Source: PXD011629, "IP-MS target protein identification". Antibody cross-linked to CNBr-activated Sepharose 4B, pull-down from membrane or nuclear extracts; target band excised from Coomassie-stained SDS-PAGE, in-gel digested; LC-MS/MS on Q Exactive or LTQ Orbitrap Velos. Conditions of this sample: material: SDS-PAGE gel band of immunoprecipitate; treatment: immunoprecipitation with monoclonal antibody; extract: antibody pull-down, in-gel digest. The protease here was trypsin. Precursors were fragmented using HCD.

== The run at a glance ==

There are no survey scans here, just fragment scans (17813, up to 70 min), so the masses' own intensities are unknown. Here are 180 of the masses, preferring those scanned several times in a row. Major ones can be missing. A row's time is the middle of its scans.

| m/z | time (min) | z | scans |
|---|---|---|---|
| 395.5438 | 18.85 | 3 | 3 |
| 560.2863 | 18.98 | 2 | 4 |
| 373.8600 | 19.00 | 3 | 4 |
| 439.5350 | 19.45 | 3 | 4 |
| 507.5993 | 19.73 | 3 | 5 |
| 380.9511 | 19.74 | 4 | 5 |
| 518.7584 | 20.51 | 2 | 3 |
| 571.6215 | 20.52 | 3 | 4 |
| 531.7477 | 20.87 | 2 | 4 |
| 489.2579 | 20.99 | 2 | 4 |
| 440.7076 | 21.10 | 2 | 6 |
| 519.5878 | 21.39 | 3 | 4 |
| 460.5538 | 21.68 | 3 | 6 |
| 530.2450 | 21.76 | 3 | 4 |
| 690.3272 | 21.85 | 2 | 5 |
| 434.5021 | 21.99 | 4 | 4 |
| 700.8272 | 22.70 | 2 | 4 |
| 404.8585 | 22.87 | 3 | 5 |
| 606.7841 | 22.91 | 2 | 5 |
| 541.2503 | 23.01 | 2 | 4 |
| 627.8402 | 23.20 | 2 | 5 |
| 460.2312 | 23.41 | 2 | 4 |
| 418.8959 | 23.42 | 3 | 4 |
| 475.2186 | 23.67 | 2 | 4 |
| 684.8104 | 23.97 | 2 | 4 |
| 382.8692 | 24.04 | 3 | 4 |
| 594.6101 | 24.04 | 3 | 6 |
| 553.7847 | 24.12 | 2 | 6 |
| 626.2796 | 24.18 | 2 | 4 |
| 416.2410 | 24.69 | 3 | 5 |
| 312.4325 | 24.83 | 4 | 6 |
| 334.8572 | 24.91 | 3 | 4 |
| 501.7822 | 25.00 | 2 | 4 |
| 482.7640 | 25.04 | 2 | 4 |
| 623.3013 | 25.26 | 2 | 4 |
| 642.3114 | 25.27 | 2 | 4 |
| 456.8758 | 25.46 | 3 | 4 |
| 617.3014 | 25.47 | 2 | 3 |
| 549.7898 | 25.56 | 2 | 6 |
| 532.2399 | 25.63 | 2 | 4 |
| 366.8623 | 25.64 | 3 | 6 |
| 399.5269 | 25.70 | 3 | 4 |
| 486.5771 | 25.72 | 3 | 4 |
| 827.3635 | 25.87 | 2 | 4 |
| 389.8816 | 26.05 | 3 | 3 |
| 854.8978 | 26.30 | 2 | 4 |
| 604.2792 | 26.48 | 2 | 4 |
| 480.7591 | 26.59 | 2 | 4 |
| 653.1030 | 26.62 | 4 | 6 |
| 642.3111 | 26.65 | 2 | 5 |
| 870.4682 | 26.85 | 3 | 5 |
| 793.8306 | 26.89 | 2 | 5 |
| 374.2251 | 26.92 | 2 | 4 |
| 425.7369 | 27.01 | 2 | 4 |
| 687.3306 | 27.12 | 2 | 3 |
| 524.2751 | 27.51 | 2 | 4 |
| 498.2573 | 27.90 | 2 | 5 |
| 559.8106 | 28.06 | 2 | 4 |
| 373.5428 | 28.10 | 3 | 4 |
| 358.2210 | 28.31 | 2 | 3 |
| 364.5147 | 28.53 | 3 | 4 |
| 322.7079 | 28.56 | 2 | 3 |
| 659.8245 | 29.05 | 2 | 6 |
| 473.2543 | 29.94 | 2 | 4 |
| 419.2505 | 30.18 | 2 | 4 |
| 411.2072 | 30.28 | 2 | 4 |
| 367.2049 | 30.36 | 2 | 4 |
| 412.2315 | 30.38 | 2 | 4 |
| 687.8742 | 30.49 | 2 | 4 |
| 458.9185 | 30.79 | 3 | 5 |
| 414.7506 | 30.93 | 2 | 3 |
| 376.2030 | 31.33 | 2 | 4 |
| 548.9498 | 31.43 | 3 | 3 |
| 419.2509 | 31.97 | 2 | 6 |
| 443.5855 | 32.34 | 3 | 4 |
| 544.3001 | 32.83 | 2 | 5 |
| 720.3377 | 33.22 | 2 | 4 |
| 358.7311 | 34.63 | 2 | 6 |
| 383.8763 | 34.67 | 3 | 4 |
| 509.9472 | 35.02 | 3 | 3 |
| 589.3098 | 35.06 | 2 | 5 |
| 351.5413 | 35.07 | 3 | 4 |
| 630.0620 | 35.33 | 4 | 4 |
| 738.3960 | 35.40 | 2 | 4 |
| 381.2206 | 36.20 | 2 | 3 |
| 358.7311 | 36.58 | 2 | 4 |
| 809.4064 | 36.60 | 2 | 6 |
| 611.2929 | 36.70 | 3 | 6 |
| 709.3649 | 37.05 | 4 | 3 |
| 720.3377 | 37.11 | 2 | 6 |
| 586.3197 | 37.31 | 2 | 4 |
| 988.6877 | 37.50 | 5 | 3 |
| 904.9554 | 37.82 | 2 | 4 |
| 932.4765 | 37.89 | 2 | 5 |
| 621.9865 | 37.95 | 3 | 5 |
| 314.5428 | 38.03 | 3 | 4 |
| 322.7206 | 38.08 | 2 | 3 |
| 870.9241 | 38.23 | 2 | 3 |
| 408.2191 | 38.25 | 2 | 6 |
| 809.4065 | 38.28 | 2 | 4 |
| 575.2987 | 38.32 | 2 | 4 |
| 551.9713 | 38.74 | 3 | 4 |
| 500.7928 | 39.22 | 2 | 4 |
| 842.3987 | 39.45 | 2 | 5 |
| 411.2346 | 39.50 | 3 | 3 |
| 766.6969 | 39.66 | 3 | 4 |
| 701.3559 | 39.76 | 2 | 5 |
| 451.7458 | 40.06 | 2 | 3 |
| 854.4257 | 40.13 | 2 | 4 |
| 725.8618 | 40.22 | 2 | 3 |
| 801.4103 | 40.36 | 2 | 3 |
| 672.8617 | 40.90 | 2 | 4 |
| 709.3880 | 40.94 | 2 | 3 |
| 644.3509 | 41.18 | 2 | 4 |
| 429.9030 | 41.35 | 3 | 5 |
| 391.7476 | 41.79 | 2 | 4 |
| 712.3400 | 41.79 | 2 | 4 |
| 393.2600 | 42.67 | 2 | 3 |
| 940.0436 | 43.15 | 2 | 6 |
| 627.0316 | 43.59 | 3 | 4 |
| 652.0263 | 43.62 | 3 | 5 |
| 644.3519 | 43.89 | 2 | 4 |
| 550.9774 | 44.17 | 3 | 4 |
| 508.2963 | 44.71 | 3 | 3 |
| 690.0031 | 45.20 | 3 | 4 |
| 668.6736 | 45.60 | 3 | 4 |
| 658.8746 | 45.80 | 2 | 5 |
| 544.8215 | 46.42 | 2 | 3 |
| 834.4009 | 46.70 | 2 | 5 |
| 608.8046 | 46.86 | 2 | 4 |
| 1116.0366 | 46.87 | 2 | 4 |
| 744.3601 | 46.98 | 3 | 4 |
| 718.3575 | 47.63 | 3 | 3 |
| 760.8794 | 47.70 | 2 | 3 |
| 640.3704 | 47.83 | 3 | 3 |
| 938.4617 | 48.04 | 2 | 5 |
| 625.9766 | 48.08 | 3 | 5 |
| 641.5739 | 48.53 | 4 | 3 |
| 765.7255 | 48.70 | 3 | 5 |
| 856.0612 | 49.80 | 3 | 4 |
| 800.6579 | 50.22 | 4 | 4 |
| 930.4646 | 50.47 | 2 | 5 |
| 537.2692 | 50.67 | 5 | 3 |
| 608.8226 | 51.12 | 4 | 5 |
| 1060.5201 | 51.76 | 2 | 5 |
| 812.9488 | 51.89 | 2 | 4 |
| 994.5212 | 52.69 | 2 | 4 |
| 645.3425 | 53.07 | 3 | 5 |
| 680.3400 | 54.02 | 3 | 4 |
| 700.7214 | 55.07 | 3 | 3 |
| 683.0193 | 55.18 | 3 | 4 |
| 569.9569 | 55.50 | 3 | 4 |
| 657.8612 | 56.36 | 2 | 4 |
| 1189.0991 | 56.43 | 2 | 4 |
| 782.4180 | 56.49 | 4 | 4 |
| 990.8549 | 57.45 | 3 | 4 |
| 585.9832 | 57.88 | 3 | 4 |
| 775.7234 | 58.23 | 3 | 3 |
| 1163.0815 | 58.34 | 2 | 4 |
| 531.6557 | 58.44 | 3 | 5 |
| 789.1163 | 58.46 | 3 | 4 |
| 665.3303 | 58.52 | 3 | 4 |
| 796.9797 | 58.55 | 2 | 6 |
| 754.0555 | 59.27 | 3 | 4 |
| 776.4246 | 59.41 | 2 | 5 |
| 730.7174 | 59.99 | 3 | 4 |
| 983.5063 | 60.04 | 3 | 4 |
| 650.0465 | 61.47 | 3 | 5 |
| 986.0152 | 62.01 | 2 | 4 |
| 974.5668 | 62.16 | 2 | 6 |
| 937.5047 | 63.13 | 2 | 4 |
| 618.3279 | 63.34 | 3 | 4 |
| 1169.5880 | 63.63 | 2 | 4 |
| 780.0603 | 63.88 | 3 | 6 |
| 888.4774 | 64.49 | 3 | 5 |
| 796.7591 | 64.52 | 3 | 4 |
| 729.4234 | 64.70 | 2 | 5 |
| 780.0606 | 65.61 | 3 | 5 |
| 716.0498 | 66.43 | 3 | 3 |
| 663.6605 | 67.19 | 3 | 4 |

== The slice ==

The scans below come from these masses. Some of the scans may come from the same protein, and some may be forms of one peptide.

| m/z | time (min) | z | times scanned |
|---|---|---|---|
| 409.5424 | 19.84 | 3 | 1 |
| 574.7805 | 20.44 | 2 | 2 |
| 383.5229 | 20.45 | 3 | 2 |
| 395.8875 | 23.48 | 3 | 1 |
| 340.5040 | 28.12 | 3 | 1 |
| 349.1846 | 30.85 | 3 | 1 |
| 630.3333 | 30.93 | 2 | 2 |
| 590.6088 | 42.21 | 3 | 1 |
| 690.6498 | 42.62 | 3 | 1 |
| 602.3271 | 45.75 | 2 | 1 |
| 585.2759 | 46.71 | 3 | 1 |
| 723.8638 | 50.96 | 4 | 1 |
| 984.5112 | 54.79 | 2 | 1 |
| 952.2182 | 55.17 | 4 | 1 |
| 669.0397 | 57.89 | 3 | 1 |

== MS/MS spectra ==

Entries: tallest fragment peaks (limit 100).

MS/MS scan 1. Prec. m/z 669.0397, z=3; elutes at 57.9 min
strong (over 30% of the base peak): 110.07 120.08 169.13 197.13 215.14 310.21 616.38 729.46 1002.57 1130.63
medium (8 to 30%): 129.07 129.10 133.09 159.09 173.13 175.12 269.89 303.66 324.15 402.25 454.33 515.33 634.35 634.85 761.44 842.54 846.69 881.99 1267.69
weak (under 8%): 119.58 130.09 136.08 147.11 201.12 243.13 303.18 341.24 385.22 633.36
Assignments:
a2+	215.14
int PV-CO	169.13
int PV	197.13
y5+	616.38
y6+	729.46
y9+	1130.63
Imm-H	110.07
int LPV	310.21
y8+	1002.57
int WH	324.15
y1+	175.12
y3+	402.25
y10+	1267.69
y4+	515.33
y10++ isotope	634.85
Imm-W	159.09
y10++	634.35
y14++	881.99
y7+	842.54
b2+	243.13
y3-NH3+	385.22
y2+	303.18
Sequence: ELPVLWHQC[Carbamidomethyl]LLTLVQR - almost certain, 99%
From: Bystin (BYSL, Q13895, Homo sapiens)

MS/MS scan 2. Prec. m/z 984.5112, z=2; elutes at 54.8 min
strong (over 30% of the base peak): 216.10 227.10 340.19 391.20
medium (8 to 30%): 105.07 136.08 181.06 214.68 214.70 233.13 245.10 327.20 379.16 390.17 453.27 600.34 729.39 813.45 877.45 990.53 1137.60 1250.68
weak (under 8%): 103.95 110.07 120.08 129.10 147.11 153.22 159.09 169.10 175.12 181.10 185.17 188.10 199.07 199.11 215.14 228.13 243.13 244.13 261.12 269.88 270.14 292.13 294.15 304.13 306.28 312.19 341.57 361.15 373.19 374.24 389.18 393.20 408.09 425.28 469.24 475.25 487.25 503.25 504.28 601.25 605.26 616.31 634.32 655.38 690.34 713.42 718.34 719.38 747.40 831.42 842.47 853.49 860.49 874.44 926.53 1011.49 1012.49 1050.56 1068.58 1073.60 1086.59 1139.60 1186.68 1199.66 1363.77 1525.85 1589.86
Assignments:
y3+	391.20
b2+	216.10
int PEI	340.19
int PE	227.10
y3-CH4SO+	327.20
y9+	877.45
int PM[Oxidation]	245.10
y9-CH4SO+	813.45
b3+	379.16
y11+	1137.60
int PEII	453.27
int YPE	390.17
int YP-CO	233.13
int PEIIF	600.34
Imm-Y	136.08
y12+	1250.68
y10+	990.53
y15-CH4SO+	1525.85
y11-CH4SO+	1073.60
y12-CH4SO+	1186.68
int PE-CO	199.11
y2+	294.15
y1-H2O+	129.10
y1+	147.11
y4+	504.28
int YPEI	503.25
int QYP	389.18
y15+	1589.86
y10-CH4SO+	926.53
y3-H2O+	373.19
int YP	261.12
b6+	718.34
int PEIIFL	713.42
b5+	605.26
Imm-F	120.08
y7+	719.38
a2+	188.10
b2-NH3+	199.07
b7+	831.42
a6+	690.34
b3-H2O+	361.15
int EI	243.13
y13+	1363.77
y7-CH4SO+	655.38
int QY	292.13
int EI-CO	215.14
Sequence: SQYPEIIFLGTGSAIPM[Oxidation]K - almost certain, 99%
From: Zinc phosphodiesterase ELAC protein 2 (ELAC2, Q9BQ52, Homo sapiens)

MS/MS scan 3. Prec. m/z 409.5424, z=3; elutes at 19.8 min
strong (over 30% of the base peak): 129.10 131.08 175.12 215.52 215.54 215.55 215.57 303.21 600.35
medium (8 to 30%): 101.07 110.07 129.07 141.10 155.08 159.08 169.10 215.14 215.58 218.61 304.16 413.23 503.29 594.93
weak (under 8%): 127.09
Assignments:
y5+	600.35
a2+	131.08
y1+	175.12
y2+	303.21
y4+	503.29
Imm-Q	101.07
int PA	169.10
b2+	159.08
int GP	155.08
int PA-CO	141.10
y8++	413.23
int GP-CO	127.09
Sequence: SAQDGPAPAEKR - almost certain, 99%
From: Zinc phosphodiesterase ELAC protein 2 (ELAC2, Q9BQ52, Homo sapiens)

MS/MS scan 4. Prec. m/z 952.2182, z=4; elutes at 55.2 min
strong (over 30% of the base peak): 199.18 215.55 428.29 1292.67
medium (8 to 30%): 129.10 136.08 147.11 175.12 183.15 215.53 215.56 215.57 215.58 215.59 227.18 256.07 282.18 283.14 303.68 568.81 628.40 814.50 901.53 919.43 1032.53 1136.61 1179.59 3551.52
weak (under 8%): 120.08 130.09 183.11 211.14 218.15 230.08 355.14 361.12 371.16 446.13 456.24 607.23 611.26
Assignments:
a2+	199.18
y4+	428.29
b2+	227.18
y9+	901.53
y6+	628.40
y1-H2O+	129.10
y8+	814.50
int PLA	282.18
y1+	147.11
int DNM	361.12
y2+	218.15
b4+	456.24
Imm-F	120.08
y1-NH3+	130.09
Sequence: LLDNMAEFFRPTEQDLQHGNSM[Oxidation]NSLSSVSLPLAK - about even, 40% or LLDNM[Oxidation]AEFFRPTEQDLQHGNSMNSLSSVSLPLAK - less likely, 20%
Localization is not certain.
From: Peroxisomal biogenesis factor 3 (PEX3, P56589, Homo sapiens), if the peptide is right

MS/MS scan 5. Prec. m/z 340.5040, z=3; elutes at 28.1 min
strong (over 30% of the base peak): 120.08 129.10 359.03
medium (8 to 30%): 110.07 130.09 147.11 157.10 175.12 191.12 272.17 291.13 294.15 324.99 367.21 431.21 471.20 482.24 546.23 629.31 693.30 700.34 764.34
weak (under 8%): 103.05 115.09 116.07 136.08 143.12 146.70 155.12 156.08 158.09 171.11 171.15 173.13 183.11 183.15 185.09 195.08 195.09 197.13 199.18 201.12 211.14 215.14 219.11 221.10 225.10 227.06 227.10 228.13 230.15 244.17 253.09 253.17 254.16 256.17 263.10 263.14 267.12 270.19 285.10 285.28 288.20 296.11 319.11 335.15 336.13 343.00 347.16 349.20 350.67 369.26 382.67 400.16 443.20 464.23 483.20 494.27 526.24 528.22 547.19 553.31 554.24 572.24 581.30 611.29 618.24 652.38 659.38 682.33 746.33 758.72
Assignments:
a2+	129.10
Imm-F	120.08
b2+	157.10
y6-CH4SO+	700.34
Imm-H	110.07
int AF-CO	191.12
y5-CH4SO+	629.31
y6+	764.34
y3-CH4SO+	367.21
y2+	294.15
y3+	431.21
y4+	546.23
y4-CH4SO+	482.24
int AFDH	471.20
y1+	147.11
y5+	693.30
y1-NH3+	130.09
int VA-CO	143.12
int DH	253.09
int GVA	228.13
int FDH	400.16
y2-CH4SO+	230.15
y6-CH4SO++	350.67
int DH-CO	225.10
int HM[Oxidation]	285.10
y5++	347.16
int VA	171.11
y4-H2O+	528.22
int AF	219.11
int FDHM[Oxidation]	547.19
y6++	382.67
int FD	263.10
y6-H2O+	746.33
b3+	256.17
Sequence: VGVAFDHM[Oxidation]K - almost certain, 99%
From: Zinc phosphodiesterase ELAC protein 2 (ELAC2, Q9BQ52, Homo sapiens)

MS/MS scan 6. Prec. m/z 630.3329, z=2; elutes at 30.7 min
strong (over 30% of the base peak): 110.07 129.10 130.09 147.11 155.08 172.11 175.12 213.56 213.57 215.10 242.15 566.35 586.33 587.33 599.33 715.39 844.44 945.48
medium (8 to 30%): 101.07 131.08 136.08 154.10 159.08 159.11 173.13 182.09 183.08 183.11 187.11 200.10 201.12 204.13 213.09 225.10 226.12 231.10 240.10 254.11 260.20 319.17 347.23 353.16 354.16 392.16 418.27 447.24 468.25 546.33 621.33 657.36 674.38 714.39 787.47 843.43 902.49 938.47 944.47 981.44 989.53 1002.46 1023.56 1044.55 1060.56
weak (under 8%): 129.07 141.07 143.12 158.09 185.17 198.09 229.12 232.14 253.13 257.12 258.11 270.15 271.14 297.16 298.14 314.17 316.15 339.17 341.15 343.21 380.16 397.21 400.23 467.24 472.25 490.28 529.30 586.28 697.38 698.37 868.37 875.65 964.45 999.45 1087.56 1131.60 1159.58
Assignments:
y1-H2O+	129.10
y1+	147.11
y1-NH3+	130.09
a2+	172.11
b3-NH3+	254.11
y9+	989.53
y10+	1060.56
b2-H2O+	182.09
y6+	674.38
y4+	418.27
b2+	200.10
y5+	546.33
y8+	902.49
parent-H2O++	621.33
b2-NH3+	183.08
y3+	347.23
y2+	260.20
y6-NH3+	657.36
y7+	787.47
a1+	101.07
b3-H2O+	253.13
int SS[Formyl]L-H2O	298.14
y5-NH3+	529.30
int SS[Formyl]L	316.15
b3+	271.14
b6+	586.28
b4-NH3+	341.15
y11+	1131.60
Sequence: QAASS[Formyl]LQQASLK - highly likely, 90%
From: Stress-70 protein, mitochondrial (HSPA9, P38646, Homo sapiens)

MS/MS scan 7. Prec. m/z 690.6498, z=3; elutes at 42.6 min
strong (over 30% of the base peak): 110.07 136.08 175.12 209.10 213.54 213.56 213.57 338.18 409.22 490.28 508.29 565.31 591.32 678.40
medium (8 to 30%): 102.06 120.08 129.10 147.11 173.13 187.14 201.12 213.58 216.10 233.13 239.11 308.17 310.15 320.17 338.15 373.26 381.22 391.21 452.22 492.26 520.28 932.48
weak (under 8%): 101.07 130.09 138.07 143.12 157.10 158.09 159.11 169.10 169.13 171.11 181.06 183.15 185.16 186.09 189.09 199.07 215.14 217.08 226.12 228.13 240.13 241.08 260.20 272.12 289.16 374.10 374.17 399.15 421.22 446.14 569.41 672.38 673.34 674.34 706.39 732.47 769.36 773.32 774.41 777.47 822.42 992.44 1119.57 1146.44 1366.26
Assignments:
y1+	175.12
y5+	678.40
y4+	565.31
Imm-Y	136.08
y3+	452.22
y8++	520.28
Imm-E	102.06
a2+	216.10
y6+	777.47
b4-NH3+	399.15
y1-NH3+	158.09
b10+	1146.44
y2+	289.16
b7+	773.32
a1+	101.07
Sequence: QDATLDEEEDM[Oxidation]VIIYNR - almost certain, 99%
From: Heparan sulfate 2-O-sulfotransferase 1 (HS2ST1, Q7LGA3, Homo sapiens)

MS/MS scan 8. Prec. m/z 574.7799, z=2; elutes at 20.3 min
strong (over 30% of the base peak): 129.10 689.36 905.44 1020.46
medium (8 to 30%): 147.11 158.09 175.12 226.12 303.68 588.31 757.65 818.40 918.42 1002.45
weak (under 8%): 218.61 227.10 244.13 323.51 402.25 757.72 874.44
Assignments:
y9+	1020.46
y8+	905.44
y6+	689.36
y5+	588.31
y1+	175.12
y7+	818.40
b2-H2O+	226.12
y9-H2O+	1002.45
y1-NH3+	158.09
b2-NH3+	227.10
y3+	402.25
b2+	244.13
Sequence: KDSETGENIR - almost certain, 99%
From: Stress-70 protein, mitochondrial (HSPA9, P38646, Homo sapiens)

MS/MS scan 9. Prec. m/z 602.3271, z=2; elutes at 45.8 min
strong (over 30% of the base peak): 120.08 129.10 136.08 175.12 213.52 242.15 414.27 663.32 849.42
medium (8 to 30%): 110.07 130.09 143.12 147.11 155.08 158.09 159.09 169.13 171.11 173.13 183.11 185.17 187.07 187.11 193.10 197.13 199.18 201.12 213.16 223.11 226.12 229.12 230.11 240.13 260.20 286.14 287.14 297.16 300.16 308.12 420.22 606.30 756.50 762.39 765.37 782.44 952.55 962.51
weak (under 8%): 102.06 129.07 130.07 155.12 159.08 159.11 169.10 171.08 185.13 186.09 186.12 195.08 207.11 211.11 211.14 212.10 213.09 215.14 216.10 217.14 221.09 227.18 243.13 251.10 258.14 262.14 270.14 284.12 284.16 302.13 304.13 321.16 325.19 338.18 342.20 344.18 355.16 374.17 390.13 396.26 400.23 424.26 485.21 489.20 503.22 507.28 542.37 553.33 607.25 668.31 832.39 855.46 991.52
Assignments:
y8+	849.42
y6+	663.32
b3+	242.15
y1+	175.12
y7+	762.39
y9+	962.51
y4+	420.22
y5+	606.30
Imm-W	159.09
y1-NH3+	158.09
b2+	129.07
b5-H2O+	424.26
Sequence: GALLSVGWSTGR - almost certain, 99%
From: Aladin (AAAS, Q9NRG9, Homo sapiens)

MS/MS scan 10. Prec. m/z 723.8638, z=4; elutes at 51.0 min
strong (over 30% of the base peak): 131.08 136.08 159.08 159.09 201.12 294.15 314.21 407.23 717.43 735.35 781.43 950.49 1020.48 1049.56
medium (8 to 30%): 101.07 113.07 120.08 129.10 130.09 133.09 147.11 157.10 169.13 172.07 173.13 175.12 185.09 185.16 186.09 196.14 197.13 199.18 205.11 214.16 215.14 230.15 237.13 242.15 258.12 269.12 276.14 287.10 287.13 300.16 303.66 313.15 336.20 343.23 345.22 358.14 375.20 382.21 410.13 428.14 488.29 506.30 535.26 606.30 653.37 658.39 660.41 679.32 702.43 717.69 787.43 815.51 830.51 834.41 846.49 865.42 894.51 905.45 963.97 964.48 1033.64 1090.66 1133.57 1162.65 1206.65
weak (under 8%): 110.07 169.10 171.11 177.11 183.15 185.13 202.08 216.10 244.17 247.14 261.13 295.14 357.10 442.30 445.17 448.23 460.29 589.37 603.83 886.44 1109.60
Assignments:
y7+	781.43
y7-CH4SO+	717.43
b2+	159.08
y2+	294.15
y3+	407.23
Imm-Y	136.08
a2+	131.08
Imm-W	159.09
Imm-F	120.08
y3-CH4SO+	343.23
y8+	894.51
y4+	506.30
y1-H2O+	129.10
int PSQ	313.15
Imm-Q	101.07
y5+	653.37
y8-CH4SO+	830.51
y1+	147.11
int NGD	287.10
int GAFV	375.20
int GAF	276.14
int NGDA	358.14
int IGA	242.15
y1-NH3+	130.09
y6-CH4SO+	660.41
y11+	1206.65
y2-CH4SO+	230.15
b5-NH3+	428.14
int VEA	300.16
y10+	1109.60
Imm-H	110.07
y11++	603.83
y4-CH4SO+	442.30
y5-CH4SO+	589.37
int PSQ-H2O	295.14
b5+	445.17
Sequence: ASNGDAWVEAHGKLYSPSQIGAFVLM[Oxidation]K - highly likely, 90%
From: Stress-70 protein, mitochondrial (HSPA9, P38646, Homo sapiens)

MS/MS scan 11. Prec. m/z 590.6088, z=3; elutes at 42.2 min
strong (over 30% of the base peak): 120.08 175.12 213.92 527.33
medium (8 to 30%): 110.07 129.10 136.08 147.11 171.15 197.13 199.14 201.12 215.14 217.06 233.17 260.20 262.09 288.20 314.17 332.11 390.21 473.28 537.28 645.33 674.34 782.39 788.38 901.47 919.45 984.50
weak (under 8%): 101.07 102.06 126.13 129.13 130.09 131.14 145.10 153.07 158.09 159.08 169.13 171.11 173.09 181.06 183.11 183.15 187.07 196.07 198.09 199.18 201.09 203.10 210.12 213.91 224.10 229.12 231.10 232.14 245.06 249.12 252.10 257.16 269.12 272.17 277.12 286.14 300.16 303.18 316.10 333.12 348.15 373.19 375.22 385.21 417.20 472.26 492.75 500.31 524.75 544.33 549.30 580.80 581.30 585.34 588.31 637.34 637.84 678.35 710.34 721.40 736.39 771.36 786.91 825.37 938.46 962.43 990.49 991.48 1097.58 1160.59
Assignments:
Imm-F	120.08
y1+	175.12
Imm-H	110.07
y4+	537.28
y5+	674.34
y8-CH4SO+	984.50
y3+	390.21
y6+	788.38
y7+	901.47
b2+	262.09
b2-CH4SO+	198.09
y9++	581.30
y9-CH4SO++	549.30
b3+	333.12
b3-CH4SO+	269.12
b2-NH3+	245.06
y1-NH3+	158.09
Imm-Q	101.07
y8-CH4SO++	492.75
y11-H2O++	710.34
int AEF	348.15
y3-NH3+	373.19
b3-NH3+	316.10
y8++	524.75
y6-NH3+	771.36
y9-CH4SO+	1097.58
Imm-E	102.06
y2+	303.18
Sequence: M[Oxidation]NAEFIM[Oxidation]LNHFSQR - almost certain, 99%
From: Zinc phosphodiesterase ELAC protein 2 (ELAC2, Q9BQ52, Homo sapiens)

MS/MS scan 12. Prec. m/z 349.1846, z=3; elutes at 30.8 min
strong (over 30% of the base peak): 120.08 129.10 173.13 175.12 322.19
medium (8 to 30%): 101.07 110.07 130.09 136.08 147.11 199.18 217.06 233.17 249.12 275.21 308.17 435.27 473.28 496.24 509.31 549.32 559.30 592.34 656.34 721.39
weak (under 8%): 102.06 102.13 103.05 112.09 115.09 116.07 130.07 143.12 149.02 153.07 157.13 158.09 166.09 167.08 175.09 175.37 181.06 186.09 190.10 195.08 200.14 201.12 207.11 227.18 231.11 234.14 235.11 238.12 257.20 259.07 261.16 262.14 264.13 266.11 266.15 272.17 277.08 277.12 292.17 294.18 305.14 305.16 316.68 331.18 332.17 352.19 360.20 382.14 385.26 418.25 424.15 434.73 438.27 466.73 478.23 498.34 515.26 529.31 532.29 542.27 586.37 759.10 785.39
Assignments:
Imm-F	120.08
y1-H2O+	129.10
y1+	147.11
Imm-Y	136.08
y1-NH3+	130.09
y5-CH4SO+	592.34
a2+	233.17
y4+	509.31
y6-CH4SO+	721.39
y2+	275.21
y5+	656.34
int M[Oxidation]AY	382.14
y6+	785.39
y3+	438.27
Imm-E	102.06
b2+	261.16
y2-H2O+	257.20
int FEM[Oxidation]	424.15
y7-CH4SO++	434.73
y7++	466.73
Sequence: LFEM[Oxidation]AYKK - almost certain, 99%
From: Stress-70 protein, mitochondrial (HSPA9, P38646, Homo sapiens)

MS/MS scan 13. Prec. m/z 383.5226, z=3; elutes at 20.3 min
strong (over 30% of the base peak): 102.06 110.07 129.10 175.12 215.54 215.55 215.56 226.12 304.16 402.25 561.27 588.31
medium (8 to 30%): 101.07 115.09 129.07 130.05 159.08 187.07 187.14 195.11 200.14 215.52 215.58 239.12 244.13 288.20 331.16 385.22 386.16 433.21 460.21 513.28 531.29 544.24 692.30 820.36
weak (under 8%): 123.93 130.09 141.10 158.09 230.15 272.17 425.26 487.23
The same neutral mass as scan 8, at another charge and at about the same time. Shared peaks include that scan's b2+, y1+, y3+ and y5+.
Assignments:
y1+	175.12
y3+	402.25
b2-H2O+	226.12
y5+	588.31
Imm-E	102.06
b2+	244.13
y2+	288.20
y4+	531.29
y4-H2O+	513.28
b4+	460.21
y3-NH3+	385.22
b3+	331.16
y1-NH3+	158.09
Sequence: KDSETGENIR - almost certain, 99%
From: Stress-70 protein, mitochondrial (HSPA9, P38646, Homo sapiens)

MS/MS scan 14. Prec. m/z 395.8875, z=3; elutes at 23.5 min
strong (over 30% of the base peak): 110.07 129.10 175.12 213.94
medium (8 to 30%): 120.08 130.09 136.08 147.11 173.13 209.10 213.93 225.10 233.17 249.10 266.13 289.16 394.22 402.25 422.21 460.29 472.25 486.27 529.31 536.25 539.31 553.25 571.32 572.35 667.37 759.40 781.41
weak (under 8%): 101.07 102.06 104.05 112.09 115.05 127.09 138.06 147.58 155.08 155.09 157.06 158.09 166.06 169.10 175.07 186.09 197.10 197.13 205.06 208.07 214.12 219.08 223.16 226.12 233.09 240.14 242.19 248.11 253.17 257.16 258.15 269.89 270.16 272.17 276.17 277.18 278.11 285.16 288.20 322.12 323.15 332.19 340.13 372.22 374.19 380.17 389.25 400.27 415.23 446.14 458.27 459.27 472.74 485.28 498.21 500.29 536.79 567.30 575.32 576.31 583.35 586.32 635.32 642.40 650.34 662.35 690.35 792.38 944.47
Assignments:
Imm-H	110.07
y1+	175.12
Imm-Y	136.08
y4+	539.31
y3+	402.25
y6+	781.41
y2+	289.16
y5+	667.37
Imm-Q	101.07
y7+	944.47
y4++	270.16
y8++	536.79
y5-NH3+	650.34
y1-NH3+	158.09
y7++	472.74
int NQH	380.17
Imm-R-NH3	112.09
b2+	242.19
Sequence: LKYNQHINR - almost certain, 99%
From: Solute carrier family 25 member 32 (SLC25A32, Q9H2D1, Homo sapiens)

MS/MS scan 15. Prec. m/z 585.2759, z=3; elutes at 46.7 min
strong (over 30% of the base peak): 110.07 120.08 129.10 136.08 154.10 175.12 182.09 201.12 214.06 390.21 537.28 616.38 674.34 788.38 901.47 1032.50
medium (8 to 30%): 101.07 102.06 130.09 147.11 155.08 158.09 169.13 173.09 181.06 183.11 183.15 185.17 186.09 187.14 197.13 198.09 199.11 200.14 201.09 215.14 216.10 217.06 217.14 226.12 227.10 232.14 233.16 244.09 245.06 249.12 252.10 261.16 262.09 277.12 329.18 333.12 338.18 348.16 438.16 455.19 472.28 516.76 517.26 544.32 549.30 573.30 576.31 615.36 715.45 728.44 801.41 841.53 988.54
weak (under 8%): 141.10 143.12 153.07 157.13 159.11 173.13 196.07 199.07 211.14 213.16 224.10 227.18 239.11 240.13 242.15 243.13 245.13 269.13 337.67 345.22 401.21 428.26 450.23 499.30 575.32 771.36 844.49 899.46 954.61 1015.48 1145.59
Against scan 11, this peptide measures about 16.00 Da lighter. Shared peaks include scan 11's b2+, b3+, y1+, y3+, y4+, y5+, y6+ and y7+. Moved by the same mass, divided by the ion's charge: scan 11's y8++ to 516.76, y9++ to 573.30.
Assignments:
Imm-F	120.08
y1+	175.12
y4+	537.28
Imm-H	110.07
y6+	788.38
y8+	1032.50
y7+	901.47
y3+	390.21
y5+	674.34
y1-NH3+	158.09
b2+	262.09
b2-CH4SO+	198.09
int AEF	348.16
y9++	573.30
y8++ isotope	517.26
b3+	333.12
y8++	516.76
Imm-Q	101.07
Imm-E	102.06
b2-NH3+	245.06
y6-NH3+	771.36
y5++	337.67
b3-CH4SO+	269.13
y8-NH3+	1015.48
y9+	1145.59
Sequence: M[Oxidation]NAEFIMLNHFSQR - almost certain, 99%
From: Zinc phosphodiesterase ELAC protein 2 (ELAC2, Q9BQ52, Homo sapiens)
Probably co-isolated: NTLLIAGLQAR (2+), giving b2+ 216.10, b3+ 329.18, y5+ 544.32, y6+ 615.36, y7+ 728.44, y8+ 841.53, y9+ 954.61

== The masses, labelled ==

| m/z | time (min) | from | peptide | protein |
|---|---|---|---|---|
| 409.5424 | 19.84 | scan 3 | SAQDGPAPAEKR | ELAC2 |
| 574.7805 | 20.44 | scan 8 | KDSETGENIR | HSPA9 |
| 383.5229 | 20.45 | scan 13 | KDSETGENIR | HSPA9 |
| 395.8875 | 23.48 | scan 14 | LKYNQHINR | SLC25A32 |
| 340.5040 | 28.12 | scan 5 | VGVAFDHM[Oxidation]K | ELAC2 |
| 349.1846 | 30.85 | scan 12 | LFEM[Oxidation]AYKK | HSPA9 |
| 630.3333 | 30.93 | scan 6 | QAASS[Formyl]LQQASLK | HSPA9 |
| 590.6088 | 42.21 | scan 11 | M[Oxidation]NAEFIM[Oxidation]LNHFSQR | ELAC2 |
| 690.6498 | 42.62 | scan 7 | QDATLDEEEDM[Oxidation]VIIYNR | HS2ST1 |
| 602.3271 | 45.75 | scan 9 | GALLSVGWSTGR | AAAS |
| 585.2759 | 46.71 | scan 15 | M[Oxidation]NAEFIMLNHFSQR | ELAC2 |
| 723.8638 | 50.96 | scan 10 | ASNGDAWVEAHGKLYSPSQIGAFVLM[Oxidation]K | HSPA9 |
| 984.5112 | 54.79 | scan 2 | SQYPEIIFLGTGSAIPM[Oxidation]K | ELAC2 |
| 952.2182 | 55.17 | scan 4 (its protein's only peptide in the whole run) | LLDNMAEFFRPTEQDLQHGNSM[Oxidation]NSLSSVSLPLAK (only a guess) | PEX3, if the peptide is right (rests on one peptide) |
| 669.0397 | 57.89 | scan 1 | ELPVLWHQC[Carbamidomethyl]LLTLVQR | BYSL |

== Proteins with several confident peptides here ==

- Scans 2, 3, 5, 11 and 15: 4 peptides of Zinc phosphodiesterase ELAC protein 2 (ELAC2, Q9BQ52, Homo sapiens). These scans cover residues 466-495, 715-728 and 743-751 of its 826 residues.
- Scans 6, 8, 10, 12 and 13: 4 peptides of Stress-70 protein, mitochondrial (HSPA9, P38646, Homo sapiens). These scans cover residues 147-173 and 625-654 of its 679 residues.